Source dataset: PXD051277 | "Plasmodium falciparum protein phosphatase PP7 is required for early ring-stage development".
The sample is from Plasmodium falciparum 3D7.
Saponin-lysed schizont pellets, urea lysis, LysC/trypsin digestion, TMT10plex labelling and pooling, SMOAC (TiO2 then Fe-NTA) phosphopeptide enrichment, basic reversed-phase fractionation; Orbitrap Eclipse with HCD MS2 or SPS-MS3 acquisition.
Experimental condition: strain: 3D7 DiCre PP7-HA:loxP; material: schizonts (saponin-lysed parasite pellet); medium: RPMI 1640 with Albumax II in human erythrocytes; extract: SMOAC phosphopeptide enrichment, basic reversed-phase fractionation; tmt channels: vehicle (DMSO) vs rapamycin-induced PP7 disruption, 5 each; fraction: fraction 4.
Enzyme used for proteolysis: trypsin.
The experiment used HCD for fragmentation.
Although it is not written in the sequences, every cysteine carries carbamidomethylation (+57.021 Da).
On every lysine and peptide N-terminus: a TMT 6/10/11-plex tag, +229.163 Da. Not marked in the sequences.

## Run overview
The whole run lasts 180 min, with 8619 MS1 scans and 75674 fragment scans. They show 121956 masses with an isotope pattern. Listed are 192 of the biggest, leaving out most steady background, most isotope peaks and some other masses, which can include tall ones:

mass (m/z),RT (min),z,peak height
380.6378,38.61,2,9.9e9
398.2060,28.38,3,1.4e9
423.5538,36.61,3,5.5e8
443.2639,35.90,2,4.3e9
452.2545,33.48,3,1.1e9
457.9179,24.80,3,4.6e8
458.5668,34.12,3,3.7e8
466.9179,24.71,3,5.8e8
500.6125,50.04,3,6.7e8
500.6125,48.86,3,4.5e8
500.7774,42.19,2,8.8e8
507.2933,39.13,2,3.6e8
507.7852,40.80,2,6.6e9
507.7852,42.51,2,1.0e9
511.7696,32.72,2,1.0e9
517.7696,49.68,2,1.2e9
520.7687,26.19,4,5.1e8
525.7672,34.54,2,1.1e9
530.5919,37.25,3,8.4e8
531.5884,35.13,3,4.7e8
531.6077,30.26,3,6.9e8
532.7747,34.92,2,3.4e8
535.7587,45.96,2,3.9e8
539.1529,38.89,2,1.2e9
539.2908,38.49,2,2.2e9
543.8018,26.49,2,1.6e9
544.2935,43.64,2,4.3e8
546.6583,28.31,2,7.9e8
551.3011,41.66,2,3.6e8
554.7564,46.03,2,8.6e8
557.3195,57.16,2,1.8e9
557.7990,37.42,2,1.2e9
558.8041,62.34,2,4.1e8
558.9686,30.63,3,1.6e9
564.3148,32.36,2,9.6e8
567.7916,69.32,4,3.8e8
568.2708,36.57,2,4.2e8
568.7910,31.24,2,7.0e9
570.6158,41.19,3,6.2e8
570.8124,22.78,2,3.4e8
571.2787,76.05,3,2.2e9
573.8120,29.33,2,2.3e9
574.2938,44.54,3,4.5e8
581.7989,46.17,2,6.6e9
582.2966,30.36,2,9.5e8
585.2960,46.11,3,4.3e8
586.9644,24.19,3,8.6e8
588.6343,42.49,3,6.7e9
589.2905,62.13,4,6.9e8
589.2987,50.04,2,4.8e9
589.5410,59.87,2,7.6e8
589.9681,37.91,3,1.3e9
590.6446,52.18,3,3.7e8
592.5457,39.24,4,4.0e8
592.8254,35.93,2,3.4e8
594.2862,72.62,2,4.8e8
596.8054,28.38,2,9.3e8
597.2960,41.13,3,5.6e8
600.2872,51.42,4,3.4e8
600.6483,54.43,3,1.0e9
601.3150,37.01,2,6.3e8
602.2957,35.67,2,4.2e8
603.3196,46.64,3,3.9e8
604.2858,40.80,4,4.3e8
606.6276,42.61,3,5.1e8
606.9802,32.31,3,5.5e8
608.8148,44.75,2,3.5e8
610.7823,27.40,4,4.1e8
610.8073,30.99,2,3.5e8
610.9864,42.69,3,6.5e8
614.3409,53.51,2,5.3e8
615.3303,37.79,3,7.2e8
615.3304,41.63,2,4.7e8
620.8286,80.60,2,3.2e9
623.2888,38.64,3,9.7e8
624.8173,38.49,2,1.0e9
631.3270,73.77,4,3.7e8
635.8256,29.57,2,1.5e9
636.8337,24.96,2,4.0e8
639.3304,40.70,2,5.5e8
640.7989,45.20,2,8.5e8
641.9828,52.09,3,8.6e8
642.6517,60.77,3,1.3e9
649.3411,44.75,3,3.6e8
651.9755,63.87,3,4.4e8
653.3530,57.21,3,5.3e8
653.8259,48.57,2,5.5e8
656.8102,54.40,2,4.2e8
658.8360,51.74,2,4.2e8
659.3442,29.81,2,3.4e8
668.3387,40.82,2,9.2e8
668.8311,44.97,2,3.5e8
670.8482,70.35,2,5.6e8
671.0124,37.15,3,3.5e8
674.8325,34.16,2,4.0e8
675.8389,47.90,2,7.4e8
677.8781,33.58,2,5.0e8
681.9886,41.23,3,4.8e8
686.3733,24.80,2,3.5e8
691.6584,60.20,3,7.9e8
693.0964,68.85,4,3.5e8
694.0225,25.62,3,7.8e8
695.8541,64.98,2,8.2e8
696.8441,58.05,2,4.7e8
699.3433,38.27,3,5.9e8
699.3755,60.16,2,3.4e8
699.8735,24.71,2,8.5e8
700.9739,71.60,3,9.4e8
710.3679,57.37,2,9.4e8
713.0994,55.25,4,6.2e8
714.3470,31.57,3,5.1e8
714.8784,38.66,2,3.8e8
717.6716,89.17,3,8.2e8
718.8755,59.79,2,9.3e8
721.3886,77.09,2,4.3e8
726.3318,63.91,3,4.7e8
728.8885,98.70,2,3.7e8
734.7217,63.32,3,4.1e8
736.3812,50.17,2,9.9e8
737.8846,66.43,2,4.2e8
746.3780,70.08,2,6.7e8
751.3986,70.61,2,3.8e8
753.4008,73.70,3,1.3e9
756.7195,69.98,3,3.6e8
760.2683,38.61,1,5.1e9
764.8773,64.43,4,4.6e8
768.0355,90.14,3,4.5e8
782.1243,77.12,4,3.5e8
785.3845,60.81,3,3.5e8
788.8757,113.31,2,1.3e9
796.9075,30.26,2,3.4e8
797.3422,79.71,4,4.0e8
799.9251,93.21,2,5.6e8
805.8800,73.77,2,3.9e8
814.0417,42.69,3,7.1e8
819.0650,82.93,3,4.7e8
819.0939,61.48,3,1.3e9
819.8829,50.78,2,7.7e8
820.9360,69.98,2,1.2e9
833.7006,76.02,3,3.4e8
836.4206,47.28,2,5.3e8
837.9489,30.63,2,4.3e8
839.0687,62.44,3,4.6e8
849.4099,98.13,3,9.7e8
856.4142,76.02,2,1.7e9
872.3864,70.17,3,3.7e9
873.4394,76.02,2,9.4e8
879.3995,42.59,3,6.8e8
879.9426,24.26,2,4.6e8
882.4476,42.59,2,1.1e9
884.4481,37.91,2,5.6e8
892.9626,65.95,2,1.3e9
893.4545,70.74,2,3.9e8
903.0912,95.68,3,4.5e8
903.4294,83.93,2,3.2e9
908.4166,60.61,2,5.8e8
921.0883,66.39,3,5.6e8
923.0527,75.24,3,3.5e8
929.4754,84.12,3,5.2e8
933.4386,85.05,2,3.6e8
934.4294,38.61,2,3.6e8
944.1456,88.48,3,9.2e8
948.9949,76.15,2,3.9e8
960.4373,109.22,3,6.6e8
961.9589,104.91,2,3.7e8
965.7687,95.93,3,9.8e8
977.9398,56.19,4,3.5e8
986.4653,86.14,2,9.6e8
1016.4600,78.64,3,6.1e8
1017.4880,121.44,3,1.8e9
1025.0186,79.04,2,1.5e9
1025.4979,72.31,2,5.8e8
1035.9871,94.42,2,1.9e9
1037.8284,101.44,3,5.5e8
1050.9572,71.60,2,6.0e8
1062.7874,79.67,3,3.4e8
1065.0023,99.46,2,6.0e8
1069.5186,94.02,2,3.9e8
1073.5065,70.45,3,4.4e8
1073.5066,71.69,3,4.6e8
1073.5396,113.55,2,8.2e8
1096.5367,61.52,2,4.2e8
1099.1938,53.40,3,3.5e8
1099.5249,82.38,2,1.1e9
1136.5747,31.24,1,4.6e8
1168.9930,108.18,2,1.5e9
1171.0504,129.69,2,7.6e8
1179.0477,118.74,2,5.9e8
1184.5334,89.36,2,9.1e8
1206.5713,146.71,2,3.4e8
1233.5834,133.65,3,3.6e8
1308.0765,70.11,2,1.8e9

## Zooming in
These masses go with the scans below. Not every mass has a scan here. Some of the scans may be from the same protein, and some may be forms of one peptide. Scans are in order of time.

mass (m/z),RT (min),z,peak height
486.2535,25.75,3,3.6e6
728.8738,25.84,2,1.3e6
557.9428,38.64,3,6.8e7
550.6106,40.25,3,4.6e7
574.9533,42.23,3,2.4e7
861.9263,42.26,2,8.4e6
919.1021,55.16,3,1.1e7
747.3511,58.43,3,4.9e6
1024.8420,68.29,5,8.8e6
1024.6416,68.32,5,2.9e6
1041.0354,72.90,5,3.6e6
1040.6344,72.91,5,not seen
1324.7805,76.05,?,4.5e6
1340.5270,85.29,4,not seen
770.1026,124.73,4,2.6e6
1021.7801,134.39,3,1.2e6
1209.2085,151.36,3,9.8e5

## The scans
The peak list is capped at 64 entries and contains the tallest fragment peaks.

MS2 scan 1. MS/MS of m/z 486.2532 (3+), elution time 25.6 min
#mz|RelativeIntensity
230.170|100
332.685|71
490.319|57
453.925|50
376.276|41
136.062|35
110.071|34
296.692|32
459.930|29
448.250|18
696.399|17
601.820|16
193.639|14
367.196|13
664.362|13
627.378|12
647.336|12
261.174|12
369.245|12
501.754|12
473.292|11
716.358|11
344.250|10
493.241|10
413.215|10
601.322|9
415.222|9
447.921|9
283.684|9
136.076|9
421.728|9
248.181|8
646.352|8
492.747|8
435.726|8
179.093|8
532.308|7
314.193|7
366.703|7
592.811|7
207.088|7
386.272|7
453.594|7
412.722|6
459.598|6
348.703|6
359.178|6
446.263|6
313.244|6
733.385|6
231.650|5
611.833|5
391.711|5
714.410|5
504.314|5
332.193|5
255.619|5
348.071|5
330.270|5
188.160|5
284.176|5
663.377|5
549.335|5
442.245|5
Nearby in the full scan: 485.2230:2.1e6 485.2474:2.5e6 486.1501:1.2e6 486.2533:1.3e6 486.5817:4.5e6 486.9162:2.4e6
Fragment annotation:
y1 376.276
y2 490.319
y3 627.378
y3(2+) 314.193
b1 386.272
b1(2+) 193.639
b2 549.335
b3 663.377
b3(2+) 332.193
y2-NH3 473.292
y4-H3PO4 696.399
y4-H3PO4(2+) 348.703
b2-NH3 532.308
b3-NH3 646.352
b4-H3PO4(2+) 366.703
precursor-H3PO4(3+) 453.594
immonium H 110.071
immonium Y 136.076
cleaved tag 230.170
Ranking:
1. RYNS(+79.97)HNK (secure)

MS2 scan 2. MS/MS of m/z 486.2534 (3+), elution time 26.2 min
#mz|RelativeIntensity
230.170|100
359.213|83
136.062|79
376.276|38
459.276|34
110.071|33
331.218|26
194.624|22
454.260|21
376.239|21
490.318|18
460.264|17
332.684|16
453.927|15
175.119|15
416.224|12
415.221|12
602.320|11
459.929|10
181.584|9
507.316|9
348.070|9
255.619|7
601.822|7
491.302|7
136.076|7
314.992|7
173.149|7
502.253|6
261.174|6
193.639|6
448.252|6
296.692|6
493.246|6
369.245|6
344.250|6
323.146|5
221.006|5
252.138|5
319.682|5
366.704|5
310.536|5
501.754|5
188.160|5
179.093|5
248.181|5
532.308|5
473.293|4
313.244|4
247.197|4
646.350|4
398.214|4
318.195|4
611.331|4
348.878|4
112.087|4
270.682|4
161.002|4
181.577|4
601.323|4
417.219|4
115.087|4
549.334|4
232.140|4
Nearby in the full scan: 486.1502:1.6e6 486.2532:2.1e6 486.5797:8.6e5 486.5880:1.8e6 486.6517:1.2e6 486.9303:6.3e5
Same precursor as scan 1. Recurring here: scan 1's b1(2+), b2, y1 and y2.
Fragment annotation:
y1 376.276
y2 490.318
b1(2+) 193.639
b2 549.334
y2-NH3 473.293
b2-NH3 532.308
b3-NH3 646.350
b4-H3PO4(2+) 366.704
immonium H 110.071
immonium R-NH3 112.087
immonium Y 136.076
cleaved tag 230.170
Ranking:
1. RYNS(+79.97)HNK (secure)

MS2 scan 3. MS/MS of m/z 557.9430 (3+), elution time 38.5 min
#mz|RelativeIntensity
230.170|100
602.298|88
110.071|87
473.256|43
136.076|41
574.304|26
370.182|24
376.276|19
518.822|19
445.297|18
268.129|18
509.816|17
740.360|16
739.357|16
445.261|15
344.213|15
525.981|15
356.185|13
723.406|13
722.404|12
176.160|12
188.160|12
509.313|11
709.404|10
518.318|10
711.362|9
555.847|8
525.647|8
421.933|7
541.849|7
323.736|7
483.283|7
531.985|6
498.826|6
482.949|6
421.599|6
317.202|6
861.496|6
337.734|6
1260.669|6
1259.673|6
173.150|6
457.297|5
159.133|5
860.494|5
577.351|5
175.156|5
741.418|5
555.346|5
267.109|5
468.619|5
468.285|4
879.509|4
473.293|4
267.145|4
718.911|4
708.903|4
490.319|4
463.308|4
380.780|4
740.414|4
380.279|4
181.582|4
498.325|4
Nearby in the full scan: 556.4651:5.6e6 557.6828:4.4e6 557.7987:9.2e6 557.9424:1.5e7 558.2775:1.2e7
Fragment annotation:
y1 376.276
y2 463.308
y3 577.351
b1 344.213
b2 473.256
b3 602.298
b4 739.357
b4(2+) 370.182
y2-H2O 445.297
a2 445.261
a3 574.304
a4 711.362
internal EH 267.109
immonium H 110.071
immonium Y 136.076
cleaved tag 230.170
Ranking:
1. NEEHLY(+79.97)NSK (favoured)
2. NEEHLYNS(+79.97)K (outside chance)

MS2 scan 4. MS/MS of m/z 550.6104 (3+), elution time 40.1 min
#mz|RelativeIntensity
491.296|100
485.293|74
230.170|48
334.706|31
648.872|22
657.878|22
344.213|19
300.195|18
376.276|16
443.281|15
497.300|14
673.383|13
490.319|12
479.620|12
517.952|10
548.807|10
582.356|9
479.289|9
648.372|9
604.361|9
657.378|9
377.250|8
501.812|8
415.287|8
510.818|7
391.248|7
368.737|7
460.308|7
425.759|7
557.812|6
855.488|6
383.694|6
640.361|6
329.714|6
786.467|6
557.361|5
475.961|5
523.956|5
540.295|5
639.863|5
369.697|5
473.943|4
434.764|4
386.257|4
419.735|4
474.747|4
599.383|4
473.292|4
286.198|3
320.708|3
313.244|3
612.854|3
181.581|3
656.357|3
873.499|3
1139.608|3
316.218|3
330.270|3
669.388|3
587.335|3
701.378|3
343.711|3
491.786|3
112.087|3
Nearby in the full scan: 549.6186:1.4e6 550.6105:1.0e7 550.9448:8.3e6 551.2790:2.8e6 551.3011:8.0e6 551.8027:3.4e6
Fragment annotation:
y1 376.276
y2 490.319
y3 604.361
b1 344.213
b2 443.281
b3 599.383
b3(2+) 300.195
b4(2+) 383.694
y2-NH3 473.292
y3-NH3 587.335
y4-H3PO4 673.383
y5-H3PO4 786.467
b3-NH3 582.356
b4-H3PO4(2+) 334.706
b5-H3PO4(2+) 391.248
b6-H3PO4(2+) 474.747
a1 316.218
a2 415.287
precursor-H3PO4(3+) 517.952
immonium R-NH3 112.087
cleaved tag 230.170
Ranking:
1. NVRS(+79.97)LS(+79.97)NNK (secure)

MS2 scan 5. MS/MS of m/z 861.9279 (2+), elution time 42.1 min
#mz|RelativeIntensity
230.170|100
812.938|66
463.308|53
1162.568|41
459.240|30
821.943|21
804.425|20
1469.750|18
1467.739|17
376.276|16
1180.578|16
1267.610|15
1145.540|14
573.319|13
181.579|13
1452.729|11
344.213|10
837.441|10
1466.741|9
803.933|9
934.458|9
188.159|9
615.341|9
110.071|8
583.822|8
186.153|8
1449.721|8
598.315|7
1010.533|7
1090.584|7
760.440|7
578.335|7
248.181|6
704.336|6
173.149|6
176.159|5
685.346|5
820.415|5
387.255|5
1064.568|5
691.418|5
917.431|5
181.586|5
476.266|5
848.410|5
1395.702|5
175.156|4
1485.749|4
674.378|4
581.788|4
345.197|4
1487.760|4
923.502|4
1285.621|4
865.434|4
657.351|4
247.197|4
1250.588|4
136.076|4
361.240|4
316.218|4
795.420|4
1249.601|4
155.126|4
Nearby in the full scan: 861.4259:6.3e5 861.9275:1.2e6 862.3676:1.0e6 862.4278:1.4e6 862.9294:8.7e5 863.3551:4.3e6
Fragment annotation:
y1 376.276
y2 463.308
y3 578.335
y4 691.418
b1 344.213
b2 459.240
b3 615.341
b5 865.434
y5-H3PO4 760.440
y6-H3PO4 923.502
y7-H3PO4 1010.533
y8-H3PO4(2+) 583.822
b3-NH3 598.315
b4-NH3 685.346
b5-NH3 848.410
b6-H3PO4 934.458
b8-H3PO4 1162.568
b8-H3PO4(2+) 581.788
b9-H3PO4 1249.601
a1 316.218
a5 837.441
precursor-H3PO4(2+) 812.938
immonium Y 136.076
cleaved tag 230.170
Ranking:
1. NDRSYS(+79.97)LDSK (secure)

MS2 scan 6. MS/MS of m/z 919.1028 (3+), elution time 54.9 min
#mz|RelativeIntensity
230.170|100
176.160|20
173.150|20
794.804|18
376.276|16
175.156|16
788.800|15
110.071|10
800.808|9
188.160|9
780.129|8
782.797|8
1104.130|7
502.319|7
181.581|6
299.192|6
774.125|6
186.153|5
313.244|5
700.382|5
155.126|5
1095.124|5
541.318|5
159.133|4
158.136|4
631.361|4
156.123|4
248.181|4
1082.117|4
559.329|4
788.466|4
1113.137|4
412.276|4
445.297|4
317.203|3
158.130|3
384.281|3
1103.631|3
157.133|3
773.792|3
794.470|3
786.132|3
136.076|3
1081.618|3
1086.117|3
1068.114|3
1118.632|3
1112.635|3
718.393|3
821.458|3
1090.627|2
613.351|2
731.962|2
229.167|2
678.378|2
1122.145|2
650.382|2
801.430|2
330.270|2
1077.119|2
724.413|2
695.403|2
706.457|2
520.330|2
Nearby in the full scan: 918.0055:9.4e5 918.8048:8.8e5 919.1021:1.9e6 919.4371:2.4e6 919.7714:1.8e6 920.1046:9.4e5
Fragment annotation:
y1 376.276
y2-H3PO4 445.297
y3-H3PO4 502.319
y4-H3PO4 631.361
y5-H3PO4 718.393
b2-H3PO4 412.276
b3-H3PO4 541.318
b4-H3PO4 678.378
immonium H 110.071
cleaved tag 230.170
Ranking:
1. S(+79.97)LEHKKS(+79.97)T(+79.97)TSEGS(+79.97)K (outside chance)
2. S(+79.97)LEHKKS(+79.97)TT(+79.97)SEGS(+79.97)K (outside chance)
3. S(+79.97)LEHKKST(+79.97)T(+79.97)SEGS(+79.97)K (outside chance)

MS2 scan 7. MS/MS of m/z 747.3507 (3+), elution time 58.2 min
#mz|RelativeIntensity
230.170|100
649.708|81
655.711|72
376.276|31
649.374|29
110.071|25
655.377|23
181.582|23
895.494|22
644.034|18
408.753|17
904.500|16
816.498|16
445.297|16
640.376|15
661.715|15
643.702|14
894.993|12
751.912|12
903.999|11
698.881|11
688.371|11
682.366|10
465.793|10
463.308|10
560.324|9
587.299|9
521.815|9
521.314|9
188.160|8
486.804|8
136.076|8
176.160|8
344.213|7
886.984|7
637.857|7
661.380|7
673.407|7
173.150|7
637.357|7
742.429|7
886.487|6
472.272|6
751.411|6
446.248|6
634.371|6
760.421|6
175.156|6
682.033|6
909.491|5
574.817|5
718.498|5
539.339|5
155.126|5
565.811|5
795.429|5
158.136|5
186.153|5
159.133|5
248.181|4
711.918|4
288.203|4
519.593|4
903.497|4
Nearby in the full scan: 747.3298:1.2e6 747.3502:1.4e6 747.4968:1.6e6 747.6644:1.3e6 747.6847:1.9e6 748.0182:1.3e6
Fragment annotation:
y1 376.276
b3 816.498
b3(2+) 408.753
b4(2+) 486.804
y2-H3PO4 445.297
y3-H3PO4 560.324
y4-H3PO4 673.407
b5-H3PO4(2+) 521.314
immonium Y 136.076
cleaved tag 230.170
b5-H3PO4(2+)+i 521.815
Ranking:
1. KNDRS(+79.97)YS(+79.97)LDS(+79.97)K (uncertain)
2. KNDRS(+79.97)Y(+79.97)SLDS(+79.97)K (outside chance)
3. KNDRSY(+79.97)S(+79.97)LDS(+79.97)K (outside chance)

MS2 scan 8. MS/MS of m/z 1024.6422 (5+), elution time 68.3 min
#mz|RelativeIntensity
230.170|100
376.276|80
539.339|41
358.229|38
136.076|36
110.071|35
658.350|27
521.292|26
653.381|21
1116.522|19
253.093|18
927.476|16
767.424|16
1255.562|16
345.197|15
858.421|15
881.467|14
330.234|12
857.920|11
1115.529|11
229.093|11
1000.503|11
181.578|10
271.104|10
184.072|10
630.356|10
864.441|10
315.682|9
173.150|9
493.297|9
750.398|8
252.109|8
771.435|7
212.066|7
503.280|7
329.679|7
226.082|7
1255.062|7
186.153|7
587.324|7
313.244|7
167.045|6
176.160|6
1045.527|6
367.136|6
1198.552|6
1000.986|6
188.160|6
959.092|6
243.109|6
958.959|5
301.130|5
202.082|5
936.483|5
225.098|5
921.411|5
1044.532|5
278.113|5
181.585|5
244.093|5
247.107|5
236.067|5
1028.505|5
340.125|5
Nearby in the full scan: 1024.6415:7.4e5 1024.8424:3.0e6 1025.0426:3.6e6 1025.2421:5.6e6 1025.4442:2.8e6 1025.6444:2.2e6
Fragment annotation:
y1 376.276
y2 539.339
y3 653.381
y4 767.424
y5 881.467
y6 1044.532
b1 358.229
b2 521.292
b3 658.350
b3(2+) 329.679
b4 771.435
b6 1000.503
b7 1115.529
b12(2+) 857.920
b19(2+) 1255.062
y4-NH3 750.398
y5-NH3 864.441
b2-H2O 503.280
a1 330.234
a2 493.297
a3 630.356
internal SN-H2O 184.072
internal SN 202.082
internal DH-CO 225.098
internal NE-H2O 226.082
internal NN 229.093
internal NE 244.093
internal HN 252.109
internal DH 253.093
internal NY 278.113
internal YH 301.130
internal DHN 367.136
immonium H 110.071
immonium Y 136.076
cleaved tag 230.170
b12(2+)+i 858.421
y6+i 1045.527
b19(2+)+i 1255.562
Ranking:
1. QYHINDDTLRNDSNNSNYDHNNTCES(+79.97)INSSNEYNNNYK (outside chance)
2. QYHINDDTLRNDSNNSNYDHNNTCESINS(+79.97)SNEYNNNYK (outside chance)
3. QYHINDDTLRNDSNNSNYDHNNTCESINSS(+79.97)NEYNNNYK (outside chance)
4. QYHINDDTLRNDSNNSNYDHNNT(+79.97)CESINSSNEYNNNYK (outside chance)

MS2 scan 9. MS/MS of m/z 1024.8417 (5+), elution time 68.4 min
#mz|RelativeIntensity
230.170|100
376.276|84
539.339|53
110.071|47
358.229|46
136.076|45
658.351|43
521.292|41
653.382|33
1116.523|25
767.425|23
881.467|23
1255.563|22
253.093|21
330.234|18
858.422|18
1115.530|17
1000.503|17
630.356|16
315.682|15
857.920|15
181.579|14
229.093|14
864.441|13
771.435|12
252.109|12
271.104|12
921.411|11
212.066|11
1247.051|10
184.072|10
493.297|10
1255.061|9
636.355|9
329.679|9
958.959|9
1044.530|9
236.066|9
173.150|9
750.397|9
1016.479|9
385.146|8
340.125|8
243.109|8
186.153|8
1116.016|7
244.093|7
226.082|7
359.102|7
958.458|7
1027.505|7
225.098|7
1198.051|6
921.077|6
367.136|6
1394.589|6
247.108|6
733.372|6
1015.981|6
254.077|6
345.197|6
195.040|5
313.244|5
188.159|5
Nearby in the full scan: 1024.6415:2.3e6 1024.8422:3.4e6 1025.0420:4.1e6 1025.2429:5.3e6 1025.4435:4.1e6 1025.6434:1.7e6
Fragment annotation:
y1 376.276
y2 539.339
y3 653.382
y4 767.425
y5 881.467
y6 1044.530
b1 358.229
b2 521.292
b3 658.351
b3(2+) 329.679
b4 771.435
b6 1000.503
b7 1115.530
b12(2+) 857.920
b14(2+) 958.458
b17(2+) 1116.016
b19(2+) 1255.061
y3-NH3 636.355
y4-NH3 750.397
y5-NH3 864.441
y6-NH3 1027.505
a1 330.234
a2 493.297
a3 630.356
internal DH-CO 225.098
internal NE-H2O 226.082
internal NN 229.093
internal NE 244.093
internal HN 252.109
internal DH 253.093
internal DHN 367.136
immonium H 110.071
immonium Y 136.076
cleaved tag 230.170
b12(2+)+i 858.422
b14(2+)+i 958.959
b17(2+)+i 1116.523
b19(2+)+i 1255.563
Ranking:
1. QYHINDDTLRNDSNNSNYDHNNTCES(+79.97)INSSNEYNNNYK isolated at M+1 (outside chance)
2. QYHINDDTLRNDSNNSNYDHNNTCESINS(+79.97)SNEYNNNYK isolated at M+1 (outside chance)
3. QYHINDDTLRNDSNNSNYDHNNTCESINSS(+79.97)NEYNNNYK isolated at M+1 (outside chance)
4. QYHINDDTLRNDSNNSNYDHNNT(+79.97)CESINSSNEYNNNYK isolated at M+1 (outside chance)

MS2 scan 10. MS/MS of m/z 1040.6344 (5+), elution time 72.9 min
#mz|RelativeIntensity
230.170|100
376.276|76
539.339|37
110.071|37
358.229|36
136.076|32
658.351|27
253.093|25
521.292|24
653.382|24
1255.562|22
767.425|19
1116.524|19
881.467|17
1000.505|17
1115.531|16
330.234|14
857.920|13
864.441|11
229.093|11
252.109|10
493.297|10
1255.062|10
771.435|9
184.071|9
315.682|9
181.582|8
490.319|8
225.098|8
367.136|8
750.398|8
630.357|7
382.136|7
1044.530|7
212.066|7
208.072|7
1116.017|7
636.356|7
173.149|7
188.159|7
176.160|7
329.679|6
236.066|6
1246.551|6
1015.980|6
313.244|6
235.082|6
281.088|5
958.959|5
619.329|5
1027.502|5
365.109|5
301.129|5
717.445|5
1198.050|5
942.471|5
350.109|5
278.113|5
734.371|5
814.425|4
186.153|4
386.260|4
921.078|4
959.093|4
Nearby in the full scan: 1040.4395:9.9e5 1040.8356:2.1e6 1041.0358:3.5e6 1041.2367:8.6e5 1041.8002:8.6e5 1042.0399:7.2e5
Fragment annotation:
y1 376.276
y2 539.339
y3 653.382
y4 767.425
y5 881.467
y6 1044.530
b1 358.229
b2 521.292
b3 658.351
b3(2+) 329.679
b4 771.435
b6 1000.505
b7 1115.531
b12(2+) 857.920
b17(2+) 1116.017
b19(2+) 1255.062
y3-NH3 636.356
y4-NH3 750.398
y5-NH3 864.441
y6-NH3 1027.502
b19-NH3(2+) 1246.551
a1 330.234
a2 493.297
a3 630.357
internal DH-CO 225.098
internal NN 229.093
internal HN 252.109
internal DH 253.093
internal NY 278.113
internal YH 301.129
internal DHN 367.136
immonium H 110.071
immonium Y 136.076
cleaved tag 230.170
b7+i 1116.524
b19(2+)+i 1255.562
Ranking:
1. QYHINDDTLRNDSNNSNYDHNNTCESINS(+79.97)S(+79.97)NEYNNNYK (outside chance)
2. QYHINDDTLRNDSNNSNYDHNNTCES(+79.97)INS(+79.97)SNEYNNNYK (outside chance)
3. QYHINDDTLRNDSNNSNYDHNNTCES(+79.97)INSS(+79.97)NEYNNNYK (outside chance)
4. QYHINDDTLRNDSNNSNYDHNNT(+79.97)CES(+79.97)INSSNEYNNNYK (outside chance)

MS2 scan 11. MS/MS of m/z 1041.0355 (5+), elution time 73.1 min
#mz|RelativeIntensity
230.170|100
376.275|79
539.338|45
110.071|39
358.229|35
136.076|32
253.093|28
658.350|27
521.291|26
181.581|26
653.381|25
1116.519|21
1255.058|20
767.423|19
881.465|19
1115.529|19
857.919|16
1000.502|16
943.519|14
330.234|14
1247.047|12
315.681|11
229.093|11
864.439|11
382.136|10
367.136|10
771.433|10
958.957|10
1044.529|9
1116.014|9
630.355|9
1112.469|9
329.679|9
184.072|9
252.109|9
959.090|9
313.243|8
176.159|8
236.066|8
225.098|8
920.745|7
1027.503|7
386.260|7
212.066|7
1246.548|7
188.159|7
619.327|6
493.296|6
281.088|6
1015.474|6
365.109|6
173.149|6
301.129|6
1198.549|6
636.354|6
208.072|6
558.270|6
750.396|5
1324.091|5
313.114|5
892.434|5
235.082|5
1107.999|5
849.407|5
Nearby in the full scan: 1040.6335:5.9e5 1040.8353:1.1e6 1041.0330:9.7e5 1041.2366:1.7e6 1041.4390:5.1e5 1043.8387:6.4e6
Fragment annotation:
y1 376.275
y2 539.338
y3 653.381
y4 767.423
y5 881.465
y6 1044.529
b1 358.229
b2 521.291
b3 658.350
b3(2+) 329.679
b4 771.433
b6 1000.502
b7 1115.529
b7(2+) 558.270
b12(2+) 857.919
b15(2+) 1015.474
b17(2+) 1116.014
b19(2+) 1255.058
b21(3+) 920.745
y3-NH3 636.354
y4-NH3 750.396
y5-NH3 864.439
y6-NH3 1027.503
b12-NH3(2+) 849.407
b13-H2O(2+) 892.434
b19-NH3(2+) 1246.548
a1 330.234
a2 493.296
a3 630.355
internal DH-CO 225.098
internal NN 229.093
internal HN 252.109
internal DH 253.093
internal YH 301.129
internal DHN 367.136
immonium H 110.071
immonium Y 136.076
cleaved tag 230.170
b17(2+)+i 1116.519
b19-NH3(2+)+i 1247.047
Ranking:
1. QYHINDDTLRNDSNNSNYDHNNTCESINS(+79.97)S(+79.97)NEYNNNYK isolated at M+2 (outside chance)
2. QYHINDDTLRNDSNNSNYDHNNTCES(+79.97)INS(+79.97)SNEYNNNYK isolated at M+2 (outside chance)
3. QYHINDDTLRNDSNNSNYDHNNTCES(+79.97)INSS(+79.97)NEYNNNYK isolated at M+2 (outside chance)
4. QYHINDDTLRNDSNNSNYDHNNT(+79.97)CES(+79.97)INSSNEYNNNYK isolated at M+2 (outside chance)

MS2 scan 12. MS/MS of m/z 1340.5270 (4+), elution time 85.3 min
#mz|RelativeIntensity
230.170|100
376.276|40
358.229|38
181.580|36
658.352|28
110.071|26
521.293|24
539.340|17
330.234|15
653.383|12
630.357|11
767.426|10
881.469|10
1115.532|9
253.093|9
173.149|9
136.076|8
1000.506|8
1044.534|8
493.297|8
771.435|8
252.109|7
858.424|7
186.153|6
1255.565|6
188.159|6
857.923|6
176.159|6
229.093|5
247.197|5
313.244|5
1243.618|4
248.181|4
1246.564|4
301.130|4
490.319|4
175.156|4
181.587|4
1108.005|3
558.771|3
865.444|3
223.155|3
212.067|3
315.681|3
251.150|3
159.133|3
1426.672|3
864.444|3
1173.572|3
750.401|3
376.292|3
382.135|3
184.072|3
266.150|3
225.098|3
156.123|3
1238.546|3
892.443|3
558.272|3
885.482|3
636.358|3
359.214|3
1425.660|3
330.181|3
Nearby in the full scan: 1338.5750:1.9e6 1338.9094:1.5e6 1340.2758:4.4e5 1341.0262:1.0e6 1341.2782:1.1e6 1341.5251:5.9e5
Fragment annotation:
y1 376.276
y2 539.340
y3 653.383
y4 767.426
y5 881.469
y6 1044.534
y7 1173.572
b1 358.229
b2 521.293
b3 658.352
b4 771.435
b5 885.482
b6 1000.506
b7 1115.532
b7(2+) 558.272
b12(2+) 857.923
y3-NH3 636.358
y4-NH3 750.401
y5-NH3 864.444
a1 330.234
a2 493.297
a3 630.357
internal HI-CO 223.155
internal DH-CO 225.098
internal NN 229.093
internal HI 251.150
internal HN 252.109
internal DH 253.093
internal YH 301.130
immonium H 110.071
immonium Y 136.076
cleaved tag 230.170
b7(2+)+i 558.771
b12(2+)+i 858.424
Ranking:
1. QYHINDDTLRNDS(+79.97)NNSNYDHNNTCES(+79.97)INS(+79.97)S(+79.97)NEYNNNYK (outside chance)
2. QYHINDDTLRNDS(+79.97)NNSNYDHNNT(+79.97)CES(+79.97)INS(+79.97)SNEYNNNYK (outside chance)
3. QYHINDDTLRNDSNNS(+79.97)NYDHNNTCES(+79.97)INS(+79.97)S(+79.97)NEYNNNYK (outside chance)
4. QYHINDDTLRNDS(+79.97)NNSNYDHNNT(+79.97)CES(+79.97)INSS(+79.97)NEYNNNYK (outside chance)

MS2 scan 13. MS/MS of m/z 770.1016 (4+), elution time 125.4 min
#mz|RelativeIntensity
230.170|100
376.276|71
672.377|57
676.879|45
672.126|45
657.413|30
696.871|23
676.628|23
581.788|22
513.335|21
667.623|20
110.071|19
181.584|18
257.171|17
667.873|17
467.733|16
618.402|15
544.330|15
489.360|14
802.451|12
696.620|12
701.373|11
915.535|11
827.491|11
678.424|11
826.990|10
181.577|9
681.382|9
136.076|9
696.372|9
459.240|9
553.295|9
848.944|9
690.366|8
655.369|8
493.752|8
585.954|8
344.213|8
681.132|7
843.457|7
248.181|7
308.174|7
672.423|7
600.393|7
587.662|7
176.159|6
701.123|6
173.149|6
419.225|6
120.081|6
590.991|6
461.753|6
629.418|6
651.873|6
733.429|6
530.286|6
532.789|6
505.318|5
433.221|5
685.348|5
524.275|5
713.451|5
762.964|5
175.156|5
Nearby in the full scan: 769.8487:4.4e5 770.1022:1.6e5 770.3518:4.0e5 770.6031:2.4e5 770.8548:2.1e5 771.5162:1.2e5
Compared with scan 5, the neutral mass is about 1354.54 Da heavier. Shared peaks include that scan's b1, b2 and y1.
Fragment annotation:
y1 376.276
y2 489.360
y3 618.402
y4 733.429
b1 344.213
b2 459.240
b3(2+) 308.174
b5(2+) 433.221
y3-H2O 600.393
y5-H3PO4 802.451
y6-H3PO4 915.535
b4-NH3 685.348
b6-H3PO4(2+) 467.733
b7-H3PO4(2+) 524.275
b8-H3PO4(2+) 581.788
immonium Y 136.076
cleaved tag 230.170
Ranking:
1. NDRSYS(+79.97)LDS(+79.97)KS(+79.97)IIS(+79.97)DELK (probable)

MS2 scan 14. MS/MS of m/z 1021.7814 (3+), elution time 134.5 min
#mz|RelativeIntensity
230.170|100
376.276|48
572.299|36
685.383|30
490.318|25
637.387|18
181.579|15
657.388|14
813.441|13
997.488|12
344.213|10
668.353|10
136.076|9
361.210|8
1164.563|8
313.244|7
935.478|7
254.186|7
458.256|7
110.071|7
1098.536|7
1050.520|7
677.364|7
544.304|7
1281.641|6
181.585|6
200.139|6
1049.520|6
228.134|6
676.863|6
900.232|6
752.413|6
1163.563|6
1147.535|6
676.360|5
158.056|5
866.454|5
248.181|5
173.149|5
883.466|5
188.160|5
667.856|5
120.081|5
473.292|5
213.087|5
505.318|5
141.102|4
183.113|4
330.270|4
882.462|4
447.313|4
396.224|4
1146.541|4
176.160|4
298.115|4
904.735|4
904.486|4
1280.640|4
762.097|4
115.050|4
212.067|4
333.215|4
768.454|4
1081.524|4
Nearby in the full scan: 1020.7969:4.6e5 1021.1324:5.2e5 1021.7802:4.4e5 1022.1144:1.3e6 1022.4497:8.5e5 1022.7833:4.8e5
Fragment annotation:
y1 376.276
y2 490.318
y3 637.387
y4 752.413
y5 866.454
b1 344.213
b2 458.256
b3 572.299
b4 685.383
b5 813.441
y2-NH3 473.292
y6-H3PO4 935.478
y7-H3PO4 1049.520
y8-H3PO4 1163.563
b4-NH3 668.353
b6-H3PO4 882.462
b7-H3PO4 997.488
b8-H3PO4 1098.536
a3 544.304
a4 657.388
internal NI-CO 200.139
internal NI 228.134
immonium F 120.081
cleaved tag 230.170
y7-H3PO4+i 1050.520
y8-H3PO4+i 1164.563
Ranking:
1. NNNIQS(+79.97)DTLS(+79.97)VNINNS(+79.97)NDFNK (probable)
2. NNNIQSDT(+79.97)LS(+79.97)VNINNS(+79.97)NDFNK (outside chance)

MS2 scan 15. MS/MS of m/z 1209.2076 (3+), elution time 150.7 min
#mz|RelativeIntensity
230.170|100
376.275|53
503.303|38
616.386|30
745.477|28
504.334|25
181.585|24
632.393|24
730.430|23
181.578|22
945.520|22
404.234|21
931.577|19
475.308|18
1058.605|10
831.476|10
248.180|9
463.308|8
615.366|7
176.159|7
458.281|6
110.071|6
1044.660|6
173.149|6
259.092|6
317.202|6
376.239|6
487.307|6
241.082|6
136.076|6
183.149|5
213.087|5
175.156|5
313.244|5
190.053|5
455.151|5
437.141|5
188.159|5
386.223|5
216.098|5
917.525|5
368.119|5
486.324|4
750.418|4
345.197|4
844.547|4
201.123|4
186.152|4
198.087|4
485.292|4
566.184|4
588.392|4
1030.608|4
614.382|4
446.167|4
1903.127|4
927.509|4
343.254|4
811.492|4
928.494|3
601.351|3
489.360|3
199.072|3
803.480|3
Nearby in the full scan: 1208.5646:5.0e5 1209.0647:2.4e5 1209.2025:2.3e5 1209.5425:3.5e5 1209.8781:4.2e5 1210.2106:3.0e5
Fragment annotation:
y1 376.275
y2 504.334
y3 632.393
y4 745.477
y5 844.547
y6 931.577
y7 1044.660
b1 317.202
b2 404.234
b3 503.303
b4 616.386
b5 730.430
b6 831.476
b7 945.520
b8 1058.605
y2-H2O 486.324
y2-NH3 487.307
y3-H2O 614.382
y3-NH3 615.366
b2-H2O 386.223
b3-H2O 485.292
b7-H2O 927.509
b7-NH3 928.494
a2 376.239
a3 475.308
a4 588.392
a6 803.480
a7 917.525
a8 1030.608
internal NT-H2O 198.087
internal IS 201.123
internal NT 216.098
cleaved tag 230.170
Ranking:
1. SSVINTNIS(+79.97)NNS(+79.97)FDESSS(+79.97)NDISVIQQK (outside chance)
2. SSVINTNIS(+79.97)NNS(+79.97)FDES(+79.97)SSNDISVIQQK (outside chance)
3. SSVINTNIS(+79.97)NNS(+79.97)FDESS(+79.97)SNDISVIQQK (outside chance)
4. SSVINTNIS(+79.97)NNSFDES(+79.97)S(+79.97)SNDISVIQQK (outside chance)

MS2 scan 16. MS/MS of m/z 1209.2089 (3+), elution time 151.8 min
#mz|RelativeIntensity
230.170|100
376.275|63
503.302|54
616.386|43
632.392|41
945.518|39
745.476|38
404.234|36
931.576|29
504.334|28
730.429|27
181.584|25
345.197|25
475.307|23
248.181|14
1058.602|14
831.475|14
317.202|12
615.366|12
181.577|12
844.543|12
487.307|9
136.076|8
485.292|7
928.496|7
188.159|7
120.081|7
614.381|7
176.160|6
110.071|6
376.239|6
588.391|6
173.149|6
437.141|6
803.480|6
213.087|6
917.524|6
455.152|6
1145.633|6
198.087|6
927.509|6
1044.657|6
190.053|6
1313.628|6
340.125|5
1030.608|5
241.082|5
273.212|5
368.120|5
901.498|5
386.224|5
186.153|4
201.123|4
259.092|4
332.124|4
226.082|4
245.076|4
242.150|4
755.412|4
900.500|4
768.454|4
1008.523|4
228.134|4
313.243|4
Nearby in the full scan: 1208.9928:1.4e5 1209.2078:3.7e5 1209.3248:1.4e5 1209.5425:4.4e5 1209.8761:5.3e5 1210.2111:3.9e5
Fragment annotation:
y1 376.275
y2 504.334
y3 632.392
y4 745.476
y5 844.543
y6 931.576
y7 1044.657
b1 317.202
b2 404.234
b3 503.302
b4 616.386
b5 730.429
b6 831.475
b7 945.518
b8 1058.602
b9 1145.633
y2-NH3 487.307
y3-H2O 614.381
y3-NH3 615.366
b2-H2O 386.224
b3-H2O 485.292
b7-H2O 927.509
b7-NH3 928.496
a2 376.239
a3 475.307
a4 588.391
a6 803.480
a7 917.524
a8 1030.608
internal IS 201.123
internal IN 228.134
internal IQ 242.150
internal DE 245.076
immonium F 120.081
cleaved tag 230.170
Ranking:
1. SSVINTNISNNS(+79.97)FDES(+79.97)S(+79.97)SNDISVIQQK (outside chance)
2. SSVINTNISNNS(+79.97)FDES(+79.97)SS(+79.97)NDISVIQQK (outside chance)
3. SSVINTNISNNS(+79.97)FDESS(+79.97)S(+79.97)NDISVIQQK (outside chance)
4. SSVINTNISNNSFDES(+79.97)S(+79.97)S(+79.97)NDISVIQQK (outside chance)

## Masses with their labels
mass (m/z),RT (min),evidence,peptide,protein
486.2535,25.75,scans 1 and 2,RYNS(+79.97)HNK,Basal complex transmembrane protein 1 (C6KSW1)
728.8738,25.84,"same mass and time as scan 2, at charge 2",RYNS(+79.97)HNK,Basal complex transmembrane protein 1 (C6KSW1)
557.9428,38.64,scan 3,NEEHLY(+79.97)NSK (site uncertain),Basal complex transmembrane protein 1 (C6KSW1)
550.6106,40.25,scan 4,NVRS(+79.97)LS(+79.97)NNK,Basal complex transmembrane protein 1 (C6KSW1)
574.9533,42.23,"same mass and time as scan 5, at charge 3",NDRSYS(+79.97)LDSK,Basal complex transmembrane protein 1 (C6KSW1)
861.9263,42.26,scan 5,NDRSYS(+79.97)LDSK,Basal complex transmembrane protein 1 (C6KSW1)
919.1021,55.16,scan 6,S(+79.97)LEHKKS(+79.97)T(+79.97)TSEGS(+79.97)K (only a guess),"Basal complex transmembrane protein 1 (C6KSW1), if the peptide is right"
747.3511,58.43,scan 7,KNDRS(+79.97)YS(+79.97)LDS(+79.97)K (site uncertain),Basal complex transmembrane protein 1 (C6KSW1)
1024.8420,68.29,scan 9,QYHINDDTLRNDSNNSNYDHNNTCES(+79.97)INSSNEYNNNYK isolated at M+1 (only a guess),"Basal complex transmembrane protein 1 (C6KSW1), if the peptide is right"
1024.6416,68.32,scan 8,QYHINDDTLRNDSNNSNYDHNNTCES(+79.97)INSSNEYNNNYK (only a guess),"Basal complex transmembrane protein 1 (C6KSW1), if the peptide is right"
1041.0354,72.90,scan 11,QYHINDDTLRNDSNNSNYDHNNTCESINS(+79.97)S(+79.97)NEYNNNYK isolated at M+2 (only a guess),"Basal complex transmembrane protein 1 (C6KSW1), if the peptide is right"
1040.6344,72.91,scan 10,QYHINDDTLRNDSNNSNYDHNNTCESINS(+79.97)S(+79.97)NEYNNNYK (only a guess),"Basal complex transmembrane protein 1 (C6KSW1), if the peptide is right"
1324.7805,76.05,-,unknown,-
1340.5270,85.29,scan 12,QYHINDDTLRNDS(+79.97)NNSNYDHNNTCES(+79.97)INS(+79.97)S(+79.97)NEYNNNYK (only a guess),"Basal complex transmembrane protein 1 (C6KSW1), if the peptide is right"
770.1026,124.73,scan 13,NDRSYS(+79.97)LDS(+79.97)KS(+79.97)IIS(+79.97)DELK,Basal complex transmembrane protein 1 (C6KSW1)
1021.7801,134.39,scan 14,NNNIQS(+79.97)DTLS(+79.97)VNINNS(+79.97)NDFNK (site uncertain),Basal complex transmembrane protein 1 (C6KSW1)
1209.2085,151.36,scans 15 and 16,SSVINTNISNNS(+79.97)FDES(+79.97)S(+79.97)SNDISVIQQK (only a guess),"Basal complex transmembrane protein 1 (C6KSW1), if the peptide is right"

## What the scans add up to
- Scans 1, 2, 3, 4, 5, 7, 13 and 14: 7 peptides of Basal complex transmembrane protein 1 (PF3D7_0611600, C6KSW1). These scans cover residues 7-27, 76-84, 144-150, 179-187 and 351-369 of its 650 residues. Scans 6, 8, 9, 10, 11, 12, 15 and 16 may belong here too.